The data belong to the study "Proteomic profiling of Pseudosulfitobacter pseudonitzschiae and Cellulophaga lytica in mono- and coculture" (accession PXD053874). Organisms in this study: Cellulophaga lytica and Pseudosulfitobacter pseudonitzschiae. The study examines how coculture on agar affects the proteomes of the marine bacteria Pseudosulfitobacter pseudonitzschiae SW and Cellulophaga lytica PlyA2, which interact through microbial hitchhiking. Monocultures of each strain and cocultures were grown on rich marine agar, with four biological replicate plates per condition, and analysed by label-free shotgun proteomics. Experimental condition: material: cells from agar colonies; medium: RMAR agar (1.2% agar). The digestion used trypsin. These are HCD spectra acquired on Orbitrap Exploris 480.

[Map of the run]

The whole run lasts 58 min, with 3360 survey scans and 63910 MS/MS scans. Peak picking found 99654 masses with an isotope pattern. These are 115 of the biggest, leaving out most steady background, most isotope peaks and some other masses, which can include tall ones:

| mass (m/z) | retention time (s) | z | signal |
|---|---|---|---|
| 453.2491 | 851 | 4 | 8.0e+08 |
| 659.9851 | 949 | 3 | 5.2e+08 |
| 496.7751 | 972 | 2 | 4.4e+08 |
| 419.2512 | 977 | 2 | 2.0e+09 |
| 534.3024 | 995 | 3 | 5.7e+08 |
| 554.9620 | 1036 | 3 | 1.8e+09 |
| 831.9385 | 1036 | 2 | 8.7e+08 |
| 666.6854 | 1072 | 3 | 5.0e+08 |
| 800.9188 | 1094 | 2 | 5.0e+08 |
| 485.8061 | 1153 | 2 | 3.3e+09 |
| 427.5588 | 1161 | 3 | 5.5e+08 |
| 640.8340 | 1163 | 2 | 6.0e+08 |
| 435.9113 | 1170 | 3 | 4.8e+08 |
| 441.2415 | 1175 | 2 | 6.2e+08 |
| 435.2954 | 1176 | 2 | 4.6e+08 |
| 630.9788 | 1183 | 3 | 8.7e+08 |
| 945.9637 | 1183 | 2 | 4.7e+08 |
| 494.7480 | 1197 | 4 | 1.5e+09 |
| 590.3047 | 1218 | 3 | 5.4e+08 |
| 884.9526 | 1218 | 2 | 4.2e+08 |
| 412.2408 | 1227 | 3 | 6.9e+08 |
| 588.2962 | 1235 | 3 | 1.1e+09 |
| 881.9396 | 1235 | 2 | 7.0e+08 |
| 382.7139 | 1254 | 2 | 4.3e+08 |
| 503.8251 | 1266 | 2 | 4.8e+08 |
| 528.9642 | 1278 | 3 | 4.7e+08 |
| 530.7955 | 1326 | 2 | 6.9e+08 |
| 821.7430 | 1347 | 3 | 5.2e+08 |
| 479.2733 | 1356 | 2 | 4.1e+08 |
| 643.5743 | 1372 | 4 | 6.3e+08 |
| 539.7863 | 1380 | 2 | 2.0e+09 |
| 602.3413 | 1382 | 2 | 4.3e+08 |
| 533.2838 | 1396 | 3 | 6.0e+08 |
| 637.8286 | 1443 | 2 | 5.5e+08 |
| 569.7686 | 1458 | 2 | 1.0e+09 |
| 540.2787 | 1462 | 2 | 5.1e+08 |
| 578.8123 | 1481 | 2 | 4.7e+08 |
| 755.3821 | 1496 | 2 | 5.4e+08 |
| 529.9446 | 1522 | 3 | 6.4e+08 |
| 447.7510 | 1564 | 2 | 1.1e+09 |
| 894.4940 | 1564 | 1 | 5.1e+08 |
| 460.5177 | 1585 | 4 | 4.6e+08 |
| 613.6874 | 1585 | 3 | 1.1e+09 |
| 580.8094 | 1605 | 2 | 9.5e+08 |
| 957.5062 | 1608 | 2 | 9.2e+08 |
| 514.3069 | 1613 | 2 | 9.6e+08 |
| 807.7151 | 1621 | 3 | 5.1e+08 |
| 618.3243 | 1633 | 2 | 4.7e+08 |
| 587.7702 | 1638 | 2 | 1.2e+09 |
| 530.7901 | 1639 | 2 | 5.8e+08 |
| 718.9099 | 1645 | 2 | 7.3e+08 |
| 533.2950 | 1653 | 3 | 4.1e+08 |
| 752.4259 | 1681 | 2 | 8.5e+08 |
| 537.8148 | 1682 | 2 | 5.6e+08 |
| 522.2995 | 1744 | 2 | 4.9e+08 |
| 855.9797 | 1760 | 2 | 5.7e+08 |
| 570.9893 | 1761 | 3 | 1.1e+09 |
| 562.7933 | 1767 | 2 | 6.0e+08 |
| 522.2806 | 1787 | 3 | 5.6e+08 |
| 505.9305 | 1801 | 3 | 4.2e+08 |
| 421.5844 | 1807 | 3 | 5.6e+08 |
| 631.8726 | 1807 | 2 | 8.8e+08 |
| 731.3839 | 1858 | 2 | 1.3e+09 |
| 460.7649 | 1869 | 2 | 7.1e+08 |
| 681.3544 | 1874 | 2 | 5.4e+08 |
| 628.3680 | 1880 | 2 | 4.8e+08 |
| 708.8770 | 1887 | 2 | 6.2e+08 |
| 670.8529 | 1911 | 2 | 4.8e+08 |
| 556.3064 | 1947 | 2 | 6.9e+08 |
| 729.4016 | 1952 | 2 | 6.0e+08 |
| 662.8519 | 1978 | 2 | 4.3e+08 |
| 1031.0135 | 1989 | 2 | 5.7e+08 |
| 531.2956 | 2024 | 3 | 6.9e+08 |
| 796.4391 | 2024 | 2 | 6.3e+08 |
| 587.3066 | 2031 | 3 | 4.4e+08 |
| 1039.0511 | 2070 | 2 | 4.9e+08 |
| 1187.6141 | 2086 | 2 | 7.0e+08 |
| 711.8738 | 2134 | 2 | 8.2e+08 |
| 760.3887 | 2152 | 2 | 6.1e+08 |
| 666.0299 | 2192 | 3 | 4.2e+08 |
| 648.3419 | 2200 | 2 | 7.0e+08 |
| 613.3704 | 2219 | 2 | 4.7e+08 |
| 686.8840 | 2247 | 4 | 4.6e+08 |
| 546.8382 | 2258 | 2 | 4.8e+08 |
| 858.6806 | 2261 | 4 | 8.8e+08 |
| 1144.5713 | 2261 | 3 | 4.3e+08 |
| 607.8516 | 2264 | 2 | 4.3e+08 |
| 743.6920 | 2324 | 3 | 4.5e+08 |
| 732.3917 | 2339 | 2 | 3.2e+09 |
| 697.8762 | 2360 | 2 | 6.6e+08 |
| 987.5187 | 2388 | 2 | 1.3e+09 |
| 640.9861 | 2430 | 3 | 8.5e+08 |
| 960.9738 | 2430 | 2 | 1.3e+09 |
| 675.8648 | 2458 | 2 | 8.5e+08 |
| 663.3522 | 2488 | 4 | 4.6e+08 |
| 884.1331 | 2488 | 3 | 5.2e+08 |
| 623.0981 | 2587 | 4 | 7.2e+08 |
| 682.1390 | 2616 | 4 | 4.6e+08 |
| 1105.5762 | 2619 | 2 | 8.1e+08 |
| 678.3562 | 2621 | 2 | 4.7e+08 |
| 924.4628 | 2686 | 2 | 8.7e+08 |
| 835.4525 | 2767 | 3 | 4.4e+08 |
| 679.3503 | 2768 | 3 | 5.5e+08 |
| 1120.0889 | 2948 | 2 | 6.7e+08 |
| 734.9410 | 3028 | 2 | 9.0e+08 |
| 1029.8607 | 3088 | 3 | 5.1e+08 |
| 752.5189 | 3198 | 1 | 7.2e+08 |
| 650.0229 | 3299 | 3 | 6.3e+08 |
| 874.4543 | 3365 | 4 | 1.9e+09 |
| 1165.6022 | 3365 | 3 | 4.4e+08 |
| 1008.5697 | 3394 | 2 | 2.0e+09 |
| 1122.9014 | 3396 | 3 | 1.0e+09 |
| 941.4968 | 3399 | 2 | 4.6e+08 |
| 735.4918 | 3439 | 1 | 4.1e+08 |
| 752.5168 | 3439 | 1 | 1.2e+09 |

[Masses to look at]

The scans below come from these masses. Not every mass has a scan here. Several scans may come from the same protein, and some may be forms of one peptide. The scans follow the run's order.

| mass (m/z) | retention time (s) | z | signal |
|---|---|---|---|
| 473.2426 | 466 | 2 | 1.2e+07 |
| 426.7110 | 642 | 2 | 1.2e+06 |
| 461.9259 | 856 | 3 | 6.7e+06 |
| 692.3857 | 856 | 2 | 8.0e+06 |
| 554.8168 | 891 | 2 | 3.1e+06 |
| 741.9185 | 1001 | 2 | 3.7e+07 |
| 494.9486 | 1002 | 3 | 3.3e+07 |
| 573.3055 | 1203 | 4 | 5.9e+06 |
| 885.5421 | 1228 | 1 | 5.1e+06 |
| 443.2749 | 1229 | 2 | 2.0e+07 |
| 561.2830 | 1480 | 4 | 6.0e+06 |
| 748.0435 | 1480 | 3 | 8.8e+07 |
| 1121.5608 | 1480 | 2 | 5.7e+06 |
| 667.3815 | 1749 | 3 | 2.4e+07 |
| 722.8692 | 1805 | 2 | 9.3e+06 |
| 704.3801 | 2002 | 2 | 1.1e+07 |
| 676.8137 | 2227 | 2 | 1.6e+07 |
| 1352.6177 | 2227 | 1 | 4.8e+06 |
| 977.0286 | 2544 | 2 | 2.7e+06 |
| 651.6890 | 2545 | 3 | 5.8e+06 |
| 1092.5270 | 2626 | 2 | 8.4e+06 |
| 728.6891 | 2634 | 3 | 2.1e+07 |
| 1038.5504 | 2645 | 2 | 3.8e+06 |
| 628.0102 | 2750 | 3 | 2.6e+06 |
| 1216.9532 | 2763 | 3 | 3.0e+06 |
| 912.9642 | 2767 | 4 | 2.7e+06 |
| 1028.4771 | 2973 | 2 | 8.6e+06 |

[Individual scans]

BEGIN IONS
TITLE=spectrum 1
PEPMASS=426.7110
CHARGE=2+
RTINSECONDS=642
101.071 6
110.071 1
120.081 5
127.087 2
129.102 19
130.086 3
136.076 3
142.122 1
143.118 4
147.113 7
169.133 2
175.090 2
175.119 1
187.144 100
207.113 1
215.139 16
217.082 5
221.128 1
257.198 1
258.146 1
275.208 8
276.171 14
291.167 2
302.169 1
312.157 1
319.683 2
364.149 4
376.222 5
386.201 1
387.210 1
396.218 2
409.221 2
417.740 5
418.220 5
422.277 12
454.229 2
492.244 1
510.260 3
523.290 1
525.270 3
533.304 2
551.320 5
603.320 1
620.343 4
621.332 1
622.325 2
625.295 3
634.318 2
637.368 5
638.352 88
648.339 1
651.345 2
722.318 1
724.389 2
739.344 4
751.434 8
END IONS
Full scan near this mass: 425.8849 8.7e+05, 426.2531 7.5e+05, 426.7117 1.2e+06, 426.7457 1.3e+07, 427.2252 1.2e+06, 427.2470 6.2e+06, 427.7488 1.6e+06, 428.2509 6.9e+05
Sequences that fit: not identified
Several fragments fit a peptide of similar m/z: TLSEFKK (2+), giving y1 147.11; b2 215.14; y2 275.21; b3 302.17; y3 422.28; y4 551.32; y5 638.35; y6 751.43

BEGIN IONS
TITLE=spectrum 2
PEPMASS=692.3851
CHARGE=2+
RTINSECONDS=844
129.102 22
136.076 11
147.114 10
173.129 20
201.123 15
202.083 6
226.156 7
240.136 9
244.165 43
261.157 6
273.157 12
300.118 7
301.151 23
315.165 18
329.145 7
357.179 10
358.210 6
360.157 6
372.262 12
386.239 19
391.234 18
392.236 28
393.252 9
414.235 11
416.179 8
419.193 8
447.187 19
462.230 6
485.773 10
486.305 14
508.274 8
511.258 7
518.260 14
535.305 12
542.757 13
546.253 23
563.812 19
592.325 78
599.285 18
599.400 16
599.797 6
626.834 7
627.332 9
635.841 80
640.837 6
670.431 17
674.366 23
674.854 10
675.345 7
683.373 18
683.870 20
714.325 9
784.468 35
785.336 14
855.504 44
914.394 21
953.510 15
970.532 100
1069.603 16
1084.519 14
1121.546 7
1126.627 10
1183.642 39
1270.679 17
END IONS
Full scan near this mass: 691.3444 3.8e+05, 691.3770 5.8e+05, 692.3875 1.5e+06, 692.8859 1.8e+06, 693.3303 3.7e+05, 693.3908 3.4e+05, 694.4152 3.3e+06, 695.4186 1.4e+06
Sequences that fit: {"LSGGVDANALNKPK": "99%"}
Assignments: y9 970.53; y13^2 635.84; y12^2 592.33; y8 855.50; y2 244.17; y12 1183.64; y7 784.47; int SGGV 301.15; y1-H2O 129.10; a2 173.13; precursor-NH3^2 683.87; y11^2 563.81; a5 386.24; b4 315.17; precursor-H2O^2 683.37; y6 670.43; y13 1270.68; y10 1069.60; b2 201.12; y9-NH3 953.51; y4 486.31; y3 372.26; y10^2 535.31; b5 414.24; y11 1126.63; y1 147.11; y9^2 485.77; b3-H2O 240.14; y13-NH3^2 627.33; b6-H2O 511.26; y2-H2O 226.16; int GGVD 329.15; y13-H2O^2 626.83; int SGG 202.08

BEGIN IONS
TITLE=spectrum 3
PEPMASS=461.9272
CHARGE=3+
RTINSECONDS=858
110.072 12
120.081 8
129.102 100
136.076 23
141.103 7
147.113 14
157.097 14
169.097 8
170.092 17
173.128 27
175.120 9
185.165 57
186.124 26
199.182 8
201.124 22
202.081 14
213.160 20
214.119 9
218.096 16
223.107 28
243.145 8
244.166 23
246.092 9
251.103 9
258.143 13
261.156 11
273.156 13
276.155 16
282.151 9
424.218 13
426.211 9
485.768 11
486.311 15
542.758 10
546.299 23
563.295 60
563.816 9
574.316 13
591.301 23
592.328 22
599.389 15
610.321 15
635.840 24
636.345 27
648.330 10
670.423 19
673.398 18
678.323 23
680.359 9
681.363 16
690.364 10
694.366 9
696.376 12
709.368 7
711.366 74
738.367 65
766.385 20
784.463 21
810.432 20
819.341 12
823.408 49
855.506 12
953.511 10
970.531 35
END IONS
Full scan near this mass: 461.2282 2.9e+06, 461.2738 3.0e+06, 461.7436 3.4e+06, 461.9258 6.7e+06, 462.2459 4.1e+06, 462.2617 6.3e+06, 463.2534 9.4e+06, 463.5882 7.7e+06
Same neutral mass as scan 2, in a different charge state and at about the same time. Recurring here: that scan's y6, y7, y8, y9, y9^2, y11^2, y12^2 and y13^2.
Sequences that fit: {"LSGGVDANALNKPK": "99%"}
Assignments: y1-H2O 129.10; y9 970.53; a2 173.13; y13^2 M+1 636.35; y13^2 635.84; y2 244.17; b2 201.12; y12^2 592.33; y7 784.46; y6 670.42; y4 486.31; y5 599.39; b13-H2O^2 610.32; y1 147.11; int SGG 202.08; b3 258.14; y8 855.51; y9^2 485.77; y9-NH3 953.51; y11^2 563.82; int GGV 214.12

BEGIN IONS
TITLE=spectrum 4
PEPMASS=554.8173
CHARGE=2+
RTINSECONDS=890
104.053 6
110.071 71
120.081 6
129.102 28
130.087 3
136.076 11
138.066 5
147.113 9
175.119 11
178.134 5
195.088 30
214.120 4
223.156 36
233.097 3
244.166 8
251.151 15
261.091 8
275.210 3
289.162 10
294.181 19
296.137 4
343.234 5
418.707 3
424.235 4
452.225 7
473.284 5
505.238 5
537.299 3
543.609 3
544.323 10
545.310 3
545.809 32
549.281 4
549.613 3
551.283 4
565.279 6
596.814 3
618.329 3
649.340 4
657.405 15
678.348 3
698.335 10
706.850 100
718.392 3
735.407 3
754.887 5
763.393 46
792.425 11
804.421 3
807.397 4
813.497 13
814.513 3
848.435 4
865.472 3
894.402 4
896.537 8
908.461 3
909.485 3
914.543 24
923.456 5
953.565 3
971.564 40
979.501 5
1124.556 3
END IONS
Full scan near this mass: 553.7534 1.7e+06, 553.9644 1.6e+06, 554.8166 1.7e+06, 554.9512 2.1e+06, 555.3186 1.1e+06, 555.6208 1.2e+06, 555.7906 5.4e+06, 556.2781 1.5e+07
Sequences that fit: no confident match

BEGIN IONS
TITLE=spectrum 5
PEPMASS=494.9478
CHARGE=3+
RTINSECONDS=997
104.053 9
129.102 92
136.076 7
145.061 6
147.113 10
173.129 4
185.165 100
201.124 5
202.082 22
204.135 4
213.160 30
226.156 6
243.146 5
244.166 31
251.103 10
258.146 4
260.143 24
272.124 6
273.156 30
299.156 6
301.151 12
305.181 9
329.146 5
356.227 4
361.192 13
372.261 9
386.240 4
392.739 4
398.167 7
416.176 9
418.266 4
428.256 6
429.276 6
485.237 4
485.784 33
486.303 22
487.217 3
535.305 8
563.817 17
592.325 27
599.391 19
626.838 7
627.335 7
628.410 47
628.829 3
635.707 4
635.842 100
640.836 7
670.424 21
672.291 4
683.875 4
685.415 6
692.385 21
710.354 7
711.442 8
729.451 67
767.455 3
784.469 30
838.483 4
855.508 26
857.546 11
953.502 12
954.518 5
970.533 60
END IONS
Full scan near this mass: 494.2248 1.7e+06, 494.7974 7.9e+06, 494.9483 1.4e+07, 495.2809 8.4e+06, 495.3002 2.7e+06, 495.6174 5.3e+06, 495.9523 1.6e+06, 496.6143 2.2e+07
Against scan 3, this peptide measures about 99.06 Da heavier. The peaks in common include that scan's y5, y6, y7, y8, y9, y11^2, y12^2 and y13^2. Moved by the same mass, divided by the ion's charge: that scan's y9^2 to 535.31 (y10^2 here).
Sequences that fit: {"VLSGGVDANALNKPK": "99%"}
Assignments: y13^2 635.84; a2 185.17; y1-H2O 129.10; y9 970.53; y2 244.17; y7 784.47; b2 213.16; y12^2 592.33; y8 855.51; y4 486.30; int SGG 202.08; y6 670.42; y14^2 692.39; y5 599.39; y11^2 563.82; y9-NH3 953.50; int SGGV 301.15; y1 147.11; y3 372.26; y10^2 535.31; y13-NH3^2 627.34; y13-H2O^2 626.84; int SG 145.06; y2-H2O 226.16; y8^2 428.26; int GVD 272.12; int NK 243.15; int GGVD 329.15; int LS 201.12; int LS-CO 173.13; y14-NH3^2 683.88; int LNK 356.23; y8-NH3 838.48; int LSG 258.15; y7^2 392.74
Looks chimeric with: MKTPLISAK (2+), giving b2 260.14; y3 305.18; b3 361.19; y4 418.27; y7 729.45; y8 857.55

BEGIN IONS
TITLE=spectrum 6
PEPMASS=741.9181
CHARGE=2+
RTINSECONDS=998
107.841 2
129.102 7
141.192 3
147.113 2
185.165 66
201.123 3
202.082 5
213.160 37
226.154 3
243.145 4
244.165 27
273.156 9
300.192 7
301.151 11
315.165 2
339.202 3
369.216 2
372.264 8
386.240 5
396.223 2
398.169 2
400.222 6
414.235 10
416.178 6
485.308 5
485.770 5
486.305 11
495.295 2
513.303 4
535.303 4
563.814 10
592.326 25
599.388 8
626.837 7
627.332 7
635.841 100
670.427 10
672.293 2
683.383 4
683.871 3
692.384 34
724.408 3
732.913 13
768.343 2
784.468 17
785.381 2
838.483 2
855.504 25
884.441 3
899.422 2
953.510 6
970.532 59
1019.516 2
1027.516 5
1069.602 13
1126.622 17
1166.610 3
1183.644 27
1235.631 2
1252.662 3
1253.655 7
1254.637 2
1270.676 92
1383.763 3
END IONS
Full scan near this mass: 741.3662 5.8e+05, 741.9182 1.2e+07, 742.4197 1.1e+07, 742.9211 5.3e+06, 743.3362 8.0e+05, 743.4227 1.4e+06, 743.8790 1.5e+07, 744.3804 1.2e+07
Same neutral mass as scan 5, at another charge and at about the same time. Recurring here: scan 5's y7, y8, y9, y10^2, y11^2, y12^2, y13^2 and y14^2.
Sequences that fit: {"VLSGGVDANALNKPK": "99%"}
Assignments: y13^2 635.84; y13 1270.68; a2 185.17; y9 970.53; b2 213.16; y14^2 692.38; y12 1183.64; y2 244.17; y12^2 592.33; y8 855.50; y7 784.47; y11 1126.62; y10 1069.60; precursor-H2O^2 732.91; y4 486.31; int SGGV 301.15; y6 670.43; y11^2 563.81; b5 414.24; y5 599.39; y3 372.26; y1-H2O 129.10; y13-NH3^2 627.33; y13-NH3 1253.66; b3 300.19; y13-H2O^2 626.84; y9-NH3 953.51; a6 485.31; int SGG 202.08; a5 386.24; y9^2 485.77; y10^2 535.30; b6 513.30; y14-H2O^2 683.38; int NK 243.15; b10 884.44; int LS 201.12; y2-H2O 226.15; y14 1383.76; b4-H2O 339.20; y14-NH3^2 683.87; y12-NH3 1166.61; y13-H2O 1252.66; b6-H2O 495.30; int LSGG 315.17; y1 147.11; b5-H2O 396.22; y8-NH3 838.48

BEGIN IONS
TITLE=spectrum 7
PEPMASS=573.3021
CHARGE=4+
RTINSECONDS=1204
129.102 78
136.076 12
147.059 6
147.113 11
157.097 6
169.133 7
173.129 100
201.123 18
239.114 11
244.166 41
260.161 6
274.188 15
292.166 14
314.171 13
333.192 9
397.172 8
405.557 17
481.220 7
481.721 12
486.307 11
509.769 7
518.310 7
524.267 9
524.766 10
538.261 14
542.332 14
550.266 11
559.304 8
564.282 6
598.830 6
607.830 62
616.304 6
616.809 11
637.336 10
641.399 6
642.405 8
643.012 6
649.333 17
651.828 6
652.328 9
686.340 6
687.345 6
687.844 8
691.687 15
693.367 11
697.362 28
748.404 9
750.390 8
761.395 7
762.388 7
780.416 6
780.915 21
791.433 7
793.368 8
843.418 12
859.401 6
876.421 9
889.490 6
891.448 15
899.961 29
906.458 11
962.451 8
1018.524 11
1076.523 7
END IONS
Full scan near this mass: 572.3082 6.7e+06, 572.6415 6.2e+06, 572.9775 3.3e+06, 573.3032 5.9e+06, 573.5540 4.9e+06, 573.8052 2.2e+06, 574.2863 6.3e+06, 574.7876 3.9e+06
Sequences that fit: unidentified

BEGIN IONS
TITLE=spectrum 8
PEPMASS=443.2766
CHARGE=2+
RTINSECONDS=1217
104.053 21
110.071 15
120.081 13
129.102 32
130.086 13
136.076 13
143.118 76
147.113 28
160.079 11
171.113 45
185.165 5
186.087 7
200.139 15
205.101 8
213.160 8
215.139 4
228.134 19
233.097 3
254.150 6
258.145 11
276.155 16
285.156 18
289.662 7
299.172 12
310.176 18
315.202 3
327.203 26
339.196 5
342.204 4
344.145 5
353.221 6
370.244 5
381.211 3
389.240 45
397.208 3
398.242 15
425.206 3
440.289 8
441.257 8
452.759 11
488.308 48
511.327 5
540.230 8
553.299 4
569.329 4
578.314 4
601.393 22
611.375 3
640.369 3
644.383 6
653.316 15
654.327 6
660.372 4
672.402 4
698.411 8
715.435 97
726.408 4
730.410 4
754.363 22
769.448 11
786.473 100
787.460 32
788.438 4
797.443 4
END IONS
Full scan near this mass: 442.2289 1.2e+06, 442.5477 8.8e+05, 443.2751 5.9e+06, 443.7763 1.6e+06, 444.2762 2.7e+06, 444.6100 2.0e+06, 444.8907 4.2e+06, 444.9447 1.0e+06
Sequences that fit: {"VANIVLEK": "99%"}
Assignments: y7 786.47; y6 715.44; a2 143.12; y4 488.31; b2 171.11; y3 389.24; y1-H2O 129.10; y1 147.11; int NIV 327.20; y5 601.39; int NI 228.13; b3 285.16; y2 276.16; b4 398.24; int NI-CO 200.14; y1-NH3 130.09; int ANI 299.17; y2-H2O 258.15; y7-NH3 769.45; int IV 213.16; y6-NH3 698.41; int NIVL 440.29; int AN 186.09; int IV-CO 185.17; a4 370.24; int VLE 342.20; b4-NH3 381.21

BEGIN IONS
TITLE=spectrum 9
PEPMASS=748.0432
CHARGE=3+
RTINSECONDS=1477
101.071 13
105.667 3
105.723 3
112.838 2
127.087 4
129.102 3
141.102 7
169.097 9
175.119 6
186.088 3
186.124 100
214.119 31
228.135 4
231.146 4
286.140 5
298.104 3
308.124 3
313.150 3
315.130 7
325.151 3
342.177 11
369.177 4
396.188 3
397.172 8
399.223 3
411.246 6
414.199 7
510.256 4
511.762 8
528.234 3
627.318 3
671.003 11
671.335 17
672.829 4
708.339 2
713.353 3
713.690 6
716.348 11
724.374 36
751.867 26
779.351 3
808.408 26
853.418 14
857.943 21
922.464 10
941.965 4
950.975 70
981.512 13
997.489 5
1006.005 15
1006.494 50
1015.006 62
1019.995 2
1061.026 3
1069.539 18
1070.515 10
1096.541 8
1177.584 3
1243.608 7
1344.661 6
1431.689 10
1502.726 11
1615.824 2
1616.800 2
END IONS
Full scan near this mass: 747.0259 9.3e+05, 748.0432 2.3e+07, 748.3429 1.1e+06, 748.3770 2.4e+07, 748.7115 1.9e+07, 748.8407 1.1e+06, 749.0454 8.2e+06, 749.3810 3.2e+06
Sequences that fit: {"NVQGEVIASTFDKEPSEHVR": "99%"}
Assignments: a2 186.12; y17^2 950.98; y18^2 1015.01; y18-NH3^2 1006.49; y6 724.37; b2 214.12; y13^2 751.87; b15^2 808.41; y15^2 857.94; y18-H2O^2 1006.01; y7 853.42; immonium Q 101.07; y8 981.51; y12^2 716.35; y13 1502.73; b3 342.18; y16^2 922.46; y12 1431.69; y9 1096.54; y10 1243.61; int QGE 315.13; int VQGE 414.20; y11 1344.66; y1 175.12; y3 411.25; int GEV 286.14; y17-H2O^2 941.97; int VQ 228.14; y11^2 672.83; int QG 186.09; b3-NH3 325.15; int GEVI 399.22

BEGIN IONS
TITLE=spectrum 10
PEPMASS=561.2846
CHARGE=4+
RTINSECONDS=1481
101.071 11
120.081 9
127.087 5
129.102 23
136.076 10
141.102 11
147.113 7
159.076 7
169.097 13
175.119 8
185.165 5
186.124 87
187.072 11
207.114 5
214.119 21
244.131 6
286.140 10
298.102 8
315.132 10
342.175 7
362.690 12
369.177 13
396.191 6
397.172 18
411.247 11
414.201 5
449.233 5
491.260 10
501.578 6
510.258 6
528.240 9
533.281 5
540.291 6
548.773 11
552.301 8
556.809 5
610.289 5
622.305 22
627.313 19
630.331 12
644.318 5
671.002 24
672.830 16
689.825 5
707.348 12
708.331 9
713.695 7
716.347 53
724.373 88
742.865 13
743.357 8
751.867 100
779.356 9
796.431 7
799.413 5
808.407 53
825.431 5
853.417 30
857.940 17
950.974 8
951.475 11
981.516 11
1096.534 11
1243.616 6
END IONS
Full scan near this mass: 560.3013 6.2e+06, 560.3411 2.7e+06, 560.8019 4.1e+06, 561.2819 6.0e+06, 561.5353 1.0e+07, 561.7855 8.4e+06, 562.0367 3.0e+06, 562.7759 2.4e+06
The same neutral mass as scan 9, at another charge and at about the same time. Recurring here: that scan's y8, y9, y10, y11^2, y12^2, y13^2, y15^2 and y17^2.
Sequences that fit: {"NVQGEVIASTFDKEPSEHVR": "99%"}
Assignments: y13^2 751.87; y6 724.37; a2 186.12; y12^2 716.35; b15^2 808.41; y7 853.42; y10^2 622.31; b2 214.12; b6 627.31; y15^2 857.94; y11^2 672.83; y13-H2O^2 742.87; y6^2 362.69; y6-NH3 707.35; y9 1096.53; y8 981.52; immonium Q 101.07; y9^2 548.77; int GE 187.07; y17^2 M+1 951.48; y3 411.25; int GEV 286.14; int QGE 315.13; y8^2 491.26; b5 528.24; immonium F 120.08; y1 175.12; y13-NH3^2 743.36; y17^2 950.97; int AS 159.08; b3 342.18; y13^3 501.58; y10 1243.62; int DK 244.13; y4 540.29; b6-NH3 610.29; int VQGE 414.20; y14-H2O^2 799.41

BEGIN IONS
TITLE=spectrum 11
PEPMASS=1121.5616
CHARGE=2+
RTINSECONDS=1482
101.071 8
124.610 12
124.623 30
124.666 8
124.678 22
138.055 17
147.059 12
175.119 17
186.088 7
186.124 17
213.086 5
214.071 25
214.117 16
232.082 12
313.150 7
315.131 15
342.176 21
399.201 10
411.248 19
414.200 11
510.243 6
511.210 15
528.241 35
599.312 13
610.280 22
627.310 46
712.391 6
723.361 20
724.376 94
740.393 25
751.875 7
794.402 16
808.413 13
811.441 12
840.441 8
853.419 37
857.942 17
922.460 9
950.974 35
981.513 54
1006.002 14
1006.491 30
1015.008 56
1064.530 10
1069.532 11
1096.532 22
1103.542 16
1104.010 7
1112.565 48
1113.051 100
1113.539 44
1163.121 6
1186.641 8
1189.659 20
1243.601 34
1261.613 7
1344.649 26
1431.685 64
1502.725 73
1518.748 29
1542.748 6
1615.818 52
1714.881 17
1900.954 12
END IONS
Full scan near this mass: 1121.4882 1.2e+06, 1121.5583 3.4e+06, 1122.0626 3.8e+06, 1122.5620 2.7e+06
The same neutral mass as scan 10, at another charge and at about the same time. The peaks in common include that scan's y6, y7, y8, y9, y10, y13^2, y15^2 and y17^2.
Sequences that fit: {"NVQGEVIASTFDKEPSEHVR": "99%"}
Assignments: precursor-NH3^2 1113.05; y6 724.38; y13 1502.73; y12 1431.69; y18^2 1015.01; y8 981.51; b15 1615.82; precursor-H2O^2 1112.57; b6 627.31; y7 853.42; b5 528.24; y17^2 950.97; y10 1243.60; y18-NH3^2 1006.49; b14 1518.75; y11 1344.65; b7 740.39; b6-NH3 610.28; y9 1096.53; b3 342.18; b7-NH3 723.36; y3 411.25; y15^2 857.94; y1 175.12; a2 186.12; y15 1714.88; b2 214.12; b8-NH3 794.40; int QGE 315.13; b5-NH3 511.21; y18-H2O^2 1006.00; b15^2 808.41; a6 599.31; b8 811.44; y17 1900.95; int VQGE 414.20; y19^2 1064.53; b4 399.20; y16^2 922.46; immonium Q 101.07; y13^2 751.88; int QG 186.09; b12 1261.61

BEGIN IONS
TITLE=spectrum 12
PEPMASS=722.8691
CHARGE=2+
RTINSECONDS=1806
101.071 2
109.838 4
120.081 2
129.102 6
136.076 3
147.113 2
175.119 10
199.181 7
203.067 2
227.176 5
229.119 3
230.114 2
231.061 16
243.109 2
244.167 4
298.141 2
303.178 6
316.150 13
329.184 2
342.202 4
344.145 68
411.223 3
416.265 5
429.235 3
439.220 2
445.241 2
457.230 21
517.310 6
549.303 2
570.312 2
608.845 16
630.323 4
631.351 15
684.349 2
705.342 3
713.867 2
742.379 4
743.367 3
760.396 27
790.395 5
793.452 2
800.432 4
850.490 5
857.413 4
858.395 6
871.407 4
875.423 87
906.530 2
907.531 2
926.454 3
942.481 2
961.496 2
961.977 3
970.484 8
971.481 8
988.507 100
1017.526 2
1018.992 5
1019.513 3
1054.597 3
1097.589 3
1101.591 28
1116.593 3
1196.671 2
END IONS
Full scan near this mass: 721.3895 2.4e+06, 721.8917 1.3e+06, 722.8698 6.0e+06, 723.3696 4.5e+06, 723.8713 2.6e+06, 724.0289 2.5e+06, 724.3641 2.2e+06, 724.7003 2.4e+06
Sequences that fit: {"DDLLLDENTIQR": "99%"}
Assignments: y8 988.51; y7 875.42; b3 344.15; y9 1101.59; y6 760.40; b4 457.23; b2 231.06; y5 631.35; a3 316.15; y1 175.12; y8-NH3 971.48; int LL-CO 199.18; y2 303.18; y4 517.31; y7-NH3 858.40; int LL 227.18; y3 416.27; y6-H2O 742.38; y7-H2O 857.41; int DLL 342.20; a4 429.24; int DL 229.12; y6-NH3 743.37; b5 570.31; precursor-H2O^2 713.87; immonium Q 101.07; a2 203.07; y10-H2O 1196.67; b4-H2O 439.22; int NTI 329.18

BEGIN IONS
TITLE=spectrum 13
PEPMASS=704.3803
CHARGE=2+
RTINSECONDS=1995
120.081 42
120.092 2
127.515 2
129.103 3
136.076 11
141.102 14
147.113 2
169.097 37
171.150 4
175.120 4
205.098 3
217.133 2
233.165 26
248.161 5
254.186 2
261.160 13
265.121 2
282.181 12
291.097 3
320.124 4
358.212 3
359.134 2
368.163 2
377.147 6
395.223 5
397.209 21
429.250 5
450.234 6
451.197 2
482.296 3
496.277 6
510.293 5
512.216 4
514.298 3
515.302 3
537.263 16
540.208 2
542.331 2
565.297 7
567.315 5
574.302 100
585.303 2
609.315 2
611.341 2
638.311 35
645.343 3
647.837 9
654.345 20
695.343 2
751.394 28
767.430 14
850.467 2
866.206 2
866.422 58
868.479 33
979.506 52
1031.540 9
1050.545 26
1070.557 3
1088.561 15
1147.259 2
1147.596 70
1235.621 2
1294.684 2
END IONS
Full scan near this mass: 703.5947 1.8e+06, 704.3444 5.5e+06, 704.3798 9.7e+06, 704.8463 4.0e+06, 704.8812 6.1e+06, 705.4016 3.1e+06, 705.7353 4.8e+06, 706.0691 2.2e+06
Sequences that fit: {"IFPAIDLTSSSTR": "99%"}
Assignments: y11^2 574.30; y11 1147.60; y8 866.42; y9 979.51; immonium F 120.08; int PA 169.10; y6 638.31; y7 751.39; a2 233.17; y10 1050.55; int PAID 397.21; y5 537.26; int PA-CO 141.10; b2 261.16; int PAI 282.18; y12^2 647.84; y11-H2O^2 565.30; y4 450.23; int PAIDL 510.29; b4 429.25; y1 175.12; b3 358.21; int PAIDLT 611.34; b5 542.33
Looks chimeric with: GDFGYTISATFTK (2+), giving y1 147.11; y2 248.16; b3 320.12; b4 377.15; y4 496.28; b5 540.21; y5 567.32; y6 654.35; y7 767.43; y8 868.48; y9 1031.54; y10 1088.56

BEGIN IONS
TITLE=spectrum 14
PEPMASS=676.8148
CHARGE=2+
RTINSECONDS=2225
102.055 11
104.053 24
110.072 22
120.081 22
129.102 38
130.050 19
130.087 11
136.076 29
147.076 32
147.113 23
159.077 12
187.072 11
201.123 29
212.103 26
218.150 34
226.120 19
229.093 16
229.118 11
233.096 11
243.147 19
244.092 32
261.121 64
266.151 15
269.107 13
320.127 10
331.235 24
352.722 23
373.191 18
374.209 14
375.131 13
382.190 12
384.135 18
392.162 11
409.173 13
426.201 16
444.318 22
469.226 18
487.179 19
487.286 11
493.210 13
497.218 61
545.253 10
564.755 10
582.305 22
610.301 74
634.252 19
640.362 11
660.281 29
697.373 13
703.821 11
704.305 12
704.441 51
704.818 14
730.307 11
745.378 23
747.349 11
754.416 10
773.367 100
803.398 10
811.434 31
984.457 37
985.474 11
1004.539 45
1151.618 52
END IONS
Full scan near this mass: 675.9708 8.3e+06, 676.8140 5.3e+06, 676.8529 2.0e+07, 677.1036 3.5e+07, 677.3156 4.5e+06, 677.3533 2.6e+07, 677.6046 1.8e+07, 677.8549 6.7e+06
Sequences that fit: {"NNEEFLLTMNQ": "99%"}
Assignments: y2 261.12; y2-NH3 244.09; y1 147.08; immonium M 104.05; immonium F 120.08; y1-NH3 130.05; b5 634.25; b4 487.18; b2 229.09; y3-NH3 375.13; y4 493.21; b6-NH3 730.31; y3 392.16; immonium E 102.06

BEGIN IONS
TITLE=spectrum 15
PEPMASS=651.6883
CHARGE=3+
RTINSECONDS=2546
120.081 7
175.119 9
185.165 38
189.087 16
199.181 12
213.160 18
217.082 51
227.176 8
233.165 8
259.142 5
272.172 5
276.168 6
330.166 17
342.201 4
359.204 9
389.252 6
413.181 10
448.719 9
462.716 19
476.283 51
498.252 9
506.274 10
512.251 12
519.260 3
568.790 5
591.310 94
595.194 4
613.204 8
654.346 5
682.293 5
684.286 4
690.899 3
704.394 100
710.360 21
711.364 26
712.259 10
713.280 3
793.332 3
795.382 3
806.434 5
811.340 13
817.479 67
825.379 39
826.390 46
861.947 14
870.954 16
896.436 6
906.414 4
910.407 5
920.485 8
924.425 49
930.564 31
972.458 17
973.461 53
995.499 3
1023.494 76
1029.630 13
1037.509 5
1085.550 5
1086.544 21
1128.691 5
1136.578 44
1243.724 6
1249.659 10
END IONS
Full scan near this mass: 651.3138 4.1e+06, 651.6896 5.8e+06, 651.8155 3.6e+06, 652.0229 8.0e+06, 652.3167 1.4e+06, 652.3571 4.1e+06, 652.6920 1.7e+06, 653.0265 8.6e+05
Sequences that fit: {"LVEC[+71.0371]GHDVVILLDSITR": "90%"}
Assignments: y6 704.39; y5 591.31; b9 1023.49; y7 817.48; y4 476.28; b8 924.43; b10 1136.58; a2 185.17; y8 930.56; b8^2 462.72; b2 213.16; y15^2 870.95; y15-H2O^2 861.95; y9 1029.63; int IL-CO 199.18; b9^2 512.25; b7^2 413.18; b11 1249.66; y1 175.12; int IL 227.18; y16^2 920.49; y11 1243.72; y3 389.25; a8 896.44; y2 276.17; b10^2 568.79; y14^2 806.43; y10 1128.69; y2-NH3 259.14; b8-H2O 906.41; b3 342.20; a9 995.50; y12^2 690.90
Looks chimeric with: SELFDGFFSPR (2+), giving b2 217.08; y2 272.17; b3 330.17; y3 359.20; y4 506.27; y6 710.36; y8 972.46

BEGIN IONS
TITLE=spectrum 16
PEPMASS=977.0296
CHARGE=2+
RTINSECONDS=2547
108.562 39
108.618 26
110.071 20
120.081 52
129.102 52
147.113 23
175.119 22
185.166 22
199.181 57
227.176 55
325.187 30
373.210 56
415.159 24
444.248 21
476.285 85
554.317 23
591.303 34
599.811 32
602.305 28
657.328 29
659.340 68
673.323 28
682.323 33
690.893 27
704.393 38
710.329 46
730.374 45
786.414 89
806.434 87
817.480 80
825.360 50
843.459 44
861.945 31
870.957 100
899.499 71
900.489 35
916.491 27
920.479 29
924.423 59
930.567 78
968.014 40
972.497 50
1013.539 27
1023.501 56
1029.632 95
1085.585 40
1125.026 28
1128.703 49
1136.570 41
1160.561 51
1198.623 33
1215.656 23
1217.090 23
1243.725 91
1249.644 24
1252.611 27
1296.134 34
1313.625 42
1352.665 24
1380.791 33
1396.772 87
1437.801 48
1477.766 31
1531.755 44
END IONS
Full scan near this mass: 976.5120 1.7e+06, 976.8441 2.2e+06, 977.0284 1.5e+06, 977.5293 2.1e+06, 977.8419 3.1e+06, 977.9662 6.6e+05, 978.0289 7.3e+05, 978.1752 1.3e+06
The same neutral mass as scan 15, at another charge and at about the same time. Shared peaks include scan 15's y8, y9, y10, y11, y12^2, y14^2, y15^2 and y16^2.
Sequences that fit: {"LVEC[+71.0371]GHDVVILLDSITR": "90%"}
Assignments: y15^2 870.96; y9 1029.63; y11 1243.73; y14^2 806.43; y4 476.29; y7 817.48; y8 930.57; b8 924.42; int IL-CO 199.18; b9 1023.50; int IL 227.18; b7 825.36; y10 1128.70; y13 1437.80; b6 710.33; b13-H2O^2 730.37; b10 1136.57; precursor-H2O^2 968.01; y6 704.39; y5 591.30; y12 1380.79; y15-H2O^2 861.95; b13 1477.77; y16^2 920.48; y12^2 690.89; b11 1249.64; a2 185.17; y1 175.12; immonium H 110.07

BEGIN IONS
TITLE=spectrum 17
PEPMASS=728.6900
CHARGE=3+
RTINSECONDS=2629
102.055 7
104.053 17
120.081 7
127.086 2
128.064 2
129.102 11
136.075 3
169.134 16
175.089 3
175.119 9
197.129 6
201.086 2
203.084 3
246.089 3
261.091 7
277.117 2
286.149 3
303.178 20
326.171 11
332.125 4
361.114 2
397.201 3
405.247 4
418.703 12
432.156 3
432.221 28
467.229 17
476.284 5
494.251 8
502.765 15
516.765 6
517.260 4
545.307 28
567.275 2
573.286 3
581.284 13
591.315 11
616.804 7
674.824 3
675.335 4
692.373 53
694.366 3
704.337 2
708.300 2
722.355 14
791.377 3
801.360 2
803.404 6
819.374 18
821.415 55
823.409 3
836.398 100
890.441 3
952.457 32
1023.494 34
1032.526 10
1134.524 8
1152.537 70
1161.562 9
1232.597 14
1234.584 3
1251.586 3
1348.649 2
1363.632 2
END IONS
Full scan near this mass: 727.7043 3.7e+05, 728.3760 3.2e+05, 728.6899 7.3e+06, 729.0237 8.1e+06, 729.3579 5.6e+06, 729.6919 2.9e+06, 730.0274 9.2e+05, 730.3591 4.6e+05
Sequences that fit: {"KYLADMNPVEAMEFIEQR": "99%"}
Assignments: b7 836.40; y9 1152.54; y6 821.42; y5 692.37; y8 1023.49; y7 952.46; y4 545.31; y3 432.22; y2 303.18; b7-NH3 819.37; immonium M 104.05; b8^2 467.23; int PV-CO 169.13; b11 1232.60; b6 722.36; b10^2 581.28; b7^2 418.70; int PVE 326.17; b5 591.32; b9 1032.53; y1 175.12; b10 1161.56; y9-H2O 1134.52; immonium E 102.06; int ME 261.09; immonium F 120.08; b11^2 616.80; y6-H2O 803.40; int PV 197.13; b9^2 516.77; b4 476.28; b3 405.25; int EAM 332.13; int AM 203.08; int AM-CO 175.09; y2-NH3 286.15; immonium Y 136.08; y10-NH3 1234.58; int MN 246.09; int ADMN 432.16; int EA 201.09; b6-H2O 704.34; b12 1363.63; int EF 277.12; y11 1348.65

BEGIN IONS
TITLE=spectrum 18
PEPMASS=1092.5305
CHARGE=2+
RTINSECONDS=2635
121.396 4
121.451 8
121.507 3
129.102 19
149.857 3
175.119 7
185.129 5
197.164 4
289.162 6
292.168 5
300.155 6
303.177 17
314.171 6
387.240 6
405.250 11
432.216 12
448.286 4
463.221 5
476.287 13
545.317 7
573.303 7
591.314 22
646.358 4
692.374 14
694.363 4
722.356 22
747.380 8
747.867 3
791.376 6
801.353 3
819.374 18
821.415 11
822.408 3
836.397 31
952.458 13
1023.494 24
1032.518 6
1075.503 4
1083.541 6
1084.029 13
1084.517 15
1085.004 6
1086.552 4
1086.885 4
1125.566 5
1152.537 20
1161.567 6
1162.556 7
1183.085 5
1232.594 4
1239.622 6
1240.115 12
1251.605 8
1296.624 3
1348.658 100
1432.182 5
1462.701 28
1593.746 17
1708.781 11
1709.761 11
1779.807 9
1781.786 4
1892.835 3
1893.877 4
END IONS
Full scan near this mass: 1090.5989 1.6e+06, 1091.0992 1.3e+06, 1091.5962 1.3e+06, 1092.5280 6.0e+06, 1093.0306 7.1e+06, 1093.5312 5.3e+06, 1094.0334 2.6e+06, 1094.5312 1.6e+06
The same neutral mass as scan 17, in a different charge state and at about the same time. Recurring here: scan 17's y1, y2, y5, y6, y7, y8, y9 and y11.
Sequences that fit: {"KYLADMNPVEAMEFIEQR": "99%"}
Assignments: y11 1348.66; b7 836.40; y12 1462.70; y8 1023.49; b5 591.31; b6 722.36; y9 1152.54; b7-NH3 819.37; y2 303.18; y13 1593.75; y5 692.37; y7 952.46; b4 476.29; b3 405.25; y6 821.42; y14 1708.78; y15 1779.81; y10 1251.61; y1 175.12; b5-H2O 573.30; b10 1161.57; b3-H2O 387.24; b9 1032.52; int LAD 300.16; b2 292.17; int LA 185.13; int YLAD 463.22; a6 694.36; b11 1232.59

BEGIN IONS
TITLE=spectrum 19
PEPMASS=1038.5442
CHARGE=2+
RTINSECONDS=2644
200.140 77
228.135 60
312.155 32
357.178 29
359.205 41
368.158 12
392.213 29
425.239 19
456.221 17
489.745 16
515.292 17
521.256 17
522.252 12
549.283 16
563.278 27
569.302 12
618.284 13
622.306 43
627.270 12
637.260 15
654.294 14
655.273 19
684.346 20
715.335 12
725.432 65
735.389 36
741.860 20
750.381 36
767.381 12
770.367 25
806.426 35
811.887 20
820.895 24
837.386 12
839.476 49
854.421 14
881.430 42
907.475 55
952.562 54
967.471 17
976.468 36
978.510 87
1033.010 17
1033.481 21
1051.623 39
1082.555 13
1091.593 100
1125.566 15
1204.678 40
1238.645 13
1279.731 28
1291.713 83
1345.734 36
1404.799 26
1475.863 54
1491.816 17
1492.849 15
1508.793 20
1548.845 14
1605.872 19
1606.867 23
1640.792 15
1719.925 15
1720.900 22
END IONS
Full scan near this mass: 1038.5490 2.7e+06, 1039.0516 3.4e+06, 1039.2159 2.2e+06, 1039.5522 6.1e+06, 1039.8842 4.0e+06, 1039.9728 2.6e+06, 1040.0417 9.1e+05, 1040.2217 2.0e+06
Sequences that fit: {"NIENGGSLSIIATALTETGSK": "99%"}
Assignments: y11 1091.59; y10 978.51; y13 1291.71; a2 200.14; b2 228.14; y9 907.48; y6 622.31; y12 1204.68; y7 735.39; y8 806.43; b3 357.18; y4 392.21; y14 1404.80; y17 M+1 1606.87; y17 1605.87; b7-NH3 655.27; y15 1491.82; y5 521.26; y18 1719.93; y16 1548.85
Looks chimeric with: IVRHEDMPFLEDGTPVDIVLNPLGVPSR (3+), giving y3 359.21; y5 515.29; y7 725.43; y8 839.48; b7 881.43; y9 952.56; y10 1051.62; b10 1238.65; y12 1279.73; y14 1475.86

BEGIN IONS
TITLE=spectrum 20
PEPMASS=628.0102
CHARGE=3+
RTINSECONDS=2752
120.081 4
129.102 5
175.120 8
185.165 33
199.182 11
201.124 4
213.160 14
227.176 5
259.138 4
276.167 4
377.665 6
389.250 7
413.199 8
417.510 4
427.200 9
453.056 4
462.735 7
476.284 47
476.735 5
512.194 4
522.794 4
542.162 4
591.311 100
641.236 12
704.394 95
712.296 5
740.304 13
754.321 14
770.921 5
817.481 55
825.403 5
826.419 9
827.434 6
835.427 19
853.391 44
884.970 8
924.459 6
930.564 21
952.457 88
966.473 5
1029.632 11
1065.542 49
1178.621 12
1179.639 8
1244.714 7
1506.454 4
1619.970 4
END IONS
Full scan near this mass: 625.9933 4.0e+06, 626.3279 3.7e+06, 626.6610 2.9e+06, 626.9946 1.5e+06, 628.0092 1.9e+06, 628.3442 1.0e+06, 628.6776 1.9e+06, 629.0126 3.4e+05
Relative to scan 15, this peptide measures about 71.03 Da lighter. The peaks in common include scan 15's y2, y3, y4, y5, y6, y7, y8 and y9. Moved by the same mass, divided by the ion's charge: scan 15's b7^2 to 377.67, b8 to 853.39, b8^2 to 427.20, b9 to 952.46, b9^2 to 476.74.
Sequences that fit: {"LVECGHDVVILLDSITR": "90%"}
Assignments: y5 591.31; y6 704.39; b9 952.46; y7 817.48; b10 1065.54; y4 476.28; b8 853.39; a2 185.17; y8 930.56; y15^2 835.43; b7 754.32; b2 213.16; b11 1178.62; int IL-CO 199.18; y9 1029.63; b8^2 427.20; y16^2 884.97; y1 175.12; y3 389.25; b7^2 377.67; a9 924.46; int IL 227.18; b9^2 476.74; y14^2 770.92; y2-NH3 259.14; int SI 201.12; y2 276.17

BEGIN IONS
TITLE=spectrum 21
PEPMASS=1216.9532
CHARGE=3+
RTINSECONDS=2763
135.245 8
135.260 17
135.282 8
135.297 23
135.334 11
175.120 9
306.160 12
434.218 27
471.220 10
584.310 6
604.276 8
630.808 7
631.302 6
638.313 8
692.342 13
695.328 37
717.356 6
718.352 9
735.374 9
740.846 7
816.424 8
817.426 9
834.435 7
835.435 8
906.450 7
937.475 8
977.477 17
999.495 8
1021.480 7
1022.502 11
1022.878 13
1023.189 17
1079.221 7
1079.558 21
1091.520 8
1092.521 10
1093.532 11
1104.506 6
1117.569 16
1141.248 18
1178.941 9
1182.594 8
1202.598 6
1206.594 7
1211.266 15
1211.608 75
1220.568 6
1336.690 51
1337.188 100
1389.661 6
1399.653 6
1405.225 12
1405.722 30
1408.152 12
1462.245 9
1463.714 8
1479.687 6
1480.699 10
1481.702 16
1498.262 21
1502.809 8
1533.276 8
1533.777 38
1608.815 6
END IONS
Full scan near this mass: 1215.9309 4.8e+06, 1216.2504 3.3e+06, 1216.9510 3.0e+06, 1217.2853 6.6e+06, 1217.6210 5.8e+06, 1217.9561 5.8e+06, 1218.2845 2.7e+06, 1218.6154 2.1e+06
Sequences that fit: {"DIANGIAANHPEVYQIVLLIDERPEEVTDMQR": "90%"}
Assignments: y22^2 M+1 1337.19; y22^2 1336.69; y11^2 695.33; y23^2 M+1 1405.72; y3 434.22; b10 977.48; precursor-NH3^3 1211.27; y23^2 1405.23; b5 471.22; y24^2 1462.25; y1 175.12; y26^2 1533.28; b7-NH3 638.31; y10^2 630.81; y11 1389.66; b6 584.31; y9 1104.51
Looks chimeric with: ATNATYIVPINFPDAYDVSNPYQADNVSLADMR (3+), giving y2 306.16; y6 692.34; b7 735.37; b8 834.44; y10 1091.52

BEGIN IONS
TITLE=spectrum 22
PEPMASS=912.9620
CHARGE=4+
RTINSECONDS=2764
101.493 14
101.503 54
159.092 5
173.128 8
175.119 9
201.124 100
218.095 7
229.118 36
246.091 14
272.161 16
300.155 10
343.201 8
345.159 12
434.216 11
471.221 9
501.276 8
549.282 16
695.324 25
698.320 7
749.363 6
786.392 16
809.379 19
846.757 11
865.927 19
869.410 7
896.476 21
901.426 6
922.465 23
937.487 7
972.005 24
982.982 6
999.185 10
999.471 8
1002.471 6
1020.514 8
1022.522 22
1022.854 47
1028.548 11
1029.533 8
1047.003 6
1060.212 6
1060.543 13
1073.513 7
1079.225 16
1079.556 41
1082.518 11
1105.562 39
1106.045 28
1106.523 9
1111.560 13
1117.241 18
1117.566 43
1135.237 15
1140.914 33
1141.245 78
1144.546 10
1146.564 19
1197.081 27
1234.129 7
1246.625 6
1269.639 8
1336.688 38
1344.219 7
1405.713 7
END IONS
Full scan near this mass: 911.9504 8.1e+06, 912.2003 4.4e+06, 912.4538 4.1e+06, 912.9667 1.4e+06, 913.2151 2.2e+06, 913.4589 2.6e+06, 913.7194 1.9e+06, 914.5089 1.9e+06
The same neutral mass as scan 21, at another charge and at about the same time. Shared peaks include scan 21's b5, y1, y3, y11^2 and y22^2.
Sequences that fit: {"DIANGIAANHPEVYQIVLLIDERPEEVTDMQR": "90%"}
Assignments: a2 201.12; y30^3 M+1 1141.25; y26^3 M+1 1022.85; y29^3 M+1 1117.57; y28^3 M+1 1079.56; y22^2 1336.69; b2 229.12; y30^3 1140.91; y11^2 695.32; y16^2 972.01; y15^2 922.47; y26^3 1022.52; y13^2 809.38; y14^2 865.93; y29^3 1117.24; y28^3 1079.23; a3 272.16; y27^3 M+1 1060.54; y17^2 1028.55; y3 434.22; b3 300.16; b5 471.22; y1 175.12; y27^3 1060.21; y6 749.36

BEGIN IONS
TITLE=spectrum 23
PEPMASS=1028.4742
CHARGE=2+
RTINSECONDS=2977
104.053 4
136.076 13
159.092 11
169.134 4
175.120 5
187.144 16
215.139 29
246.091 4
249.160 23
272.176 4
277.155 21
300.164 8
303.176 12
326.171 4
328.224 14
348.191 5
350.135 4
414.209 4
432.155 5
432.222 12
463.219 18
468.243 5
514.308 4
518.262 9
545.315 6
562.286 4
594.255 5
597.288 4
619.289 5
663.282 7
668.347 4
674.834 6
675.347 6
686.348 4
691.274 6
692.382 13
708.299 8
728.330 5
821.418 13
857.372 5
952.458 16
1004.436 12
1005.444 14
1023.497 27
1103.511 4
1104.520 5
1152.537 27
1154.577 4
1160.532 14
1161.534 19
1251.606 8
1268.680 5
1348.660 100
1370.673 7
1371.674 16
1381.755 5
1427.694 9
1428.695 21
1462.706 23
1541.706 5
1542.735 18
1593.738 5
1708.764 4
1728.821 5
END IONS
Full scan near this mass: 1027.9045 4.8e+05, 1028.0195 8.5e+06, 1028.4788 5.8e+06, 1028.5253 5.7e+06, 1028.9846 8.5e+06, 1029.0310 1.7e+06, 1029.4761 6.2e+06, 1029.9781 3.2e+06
Relative to scan 18, this peptide measures about 128.11 Da lighter. Shared peaks include that scan's y7, y8, y9, y10, y11, y12, y13 and y14. Moved by the same mass: that scan's b6 to 594.26 (b5 here), b7 to 708.30 (b6 here).
Sequences that fit: {"YLADMNPVEAMEFIEQR": "90%"}
Assignments: y11 1348.66; y8 1023.50; y9 1152.54; a2 249.16; y12 1462.71; b2 277.16; b4 463.22; y7 952.46; y6 821.42; y5 692.38; immonium Y 136.08; y2 303.18; y3 432.22; int FIEQ 518.26; b6 708.30; y10 1251.61; y11^2 674.83; y5-NH3 675.35; b6-NH3 691.27; b3 348.19; y13 1593.74; int ADMN 432.16; b5 594.26; y1 175.12; y3-H2O 414.21; int MN 246.09; immonium M 104.05; int PVE 326.17; y14 1708.76

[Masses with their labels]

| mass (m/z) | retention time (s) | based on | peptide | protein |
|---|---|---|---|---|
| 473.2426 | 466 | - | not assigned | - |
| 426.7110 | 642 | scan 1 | not assigned | - |
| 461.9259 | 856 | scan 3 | LSGGVDANALNKPK | rho |
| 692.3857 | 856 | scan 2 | LSGGVDANALNKPK | rho |
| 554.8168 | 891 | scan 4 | not assigned | - |
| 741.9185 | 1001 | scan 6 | VLSGGVDANALNKPK | rho |
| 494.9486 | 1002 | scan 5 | VLSGGVDANALNKPK | rho |
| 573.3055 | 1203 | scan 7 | not assigned | - |
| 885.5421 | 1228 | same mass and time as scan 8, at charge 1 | VANIVLEK | rho |
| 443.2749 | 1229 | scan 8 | VANIVLEK | rho |
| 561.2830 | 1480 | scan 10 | NVQGEVIASTFDKEPSEHVR | rho |
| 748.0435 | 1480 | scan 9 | NVQGEVIASTFDKEPSEHVR | rho |
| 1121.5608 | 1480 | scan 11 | NVQGEVIASTFDKEPSEHVR | rho |
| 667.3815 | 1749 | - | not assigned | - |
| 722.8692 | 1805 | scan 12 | DDLLLDENTIQR | rho |
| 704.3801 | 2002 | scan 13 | IFPAIDLTSSSTR | rho |
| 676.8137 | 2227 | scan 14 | NNEEFLLTMNQ | rho |
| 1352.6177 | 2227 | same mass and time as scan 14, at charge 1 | NNEEFLLTMNQ | rho |
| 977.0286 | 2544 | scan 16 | LVEC[+71.0371]GHDVVILLDSITR | rho |
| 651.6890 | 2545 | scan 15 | LVEC[+71.0371]GHDVVILLDSITR | rho |
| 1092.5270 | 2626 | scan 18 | KYLADMNPVEAMEFIEQR | rho |
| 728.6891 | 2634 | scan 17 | KYLADMNPVEAMEFIEQR | rho |
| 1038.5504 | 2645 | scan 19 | NIENGGSLSIIATALTETGSK | rho |
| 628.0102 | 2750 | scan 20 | LVECGHDVVILLDSITR | rho |
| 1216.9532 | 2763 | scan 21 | DIANGIAANHPEVYQIVLLIDERPEEVTDMQR | rho |
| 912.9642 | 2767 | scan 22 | DIANGIAANHPEVYQIVLLIDERPEEVTDMQR | rho |
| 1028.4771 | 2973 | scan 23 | YLADMNPVEAMEFIEQR | rho |

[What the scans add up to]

- Scans 2, 3, 5, 6, 8, 9, 10, 11, 12, 13, 14, 15, 16, 17, 18, 19, 20, 21, 22 and 23: 12 peptides of Transcription termination factor Rho (rho, F0RGE0). These scans cover residues 324-383, 387-403, 418-432, 440-460, 488-500, 502-513, 519-536 and 542-552 of its 552 residues.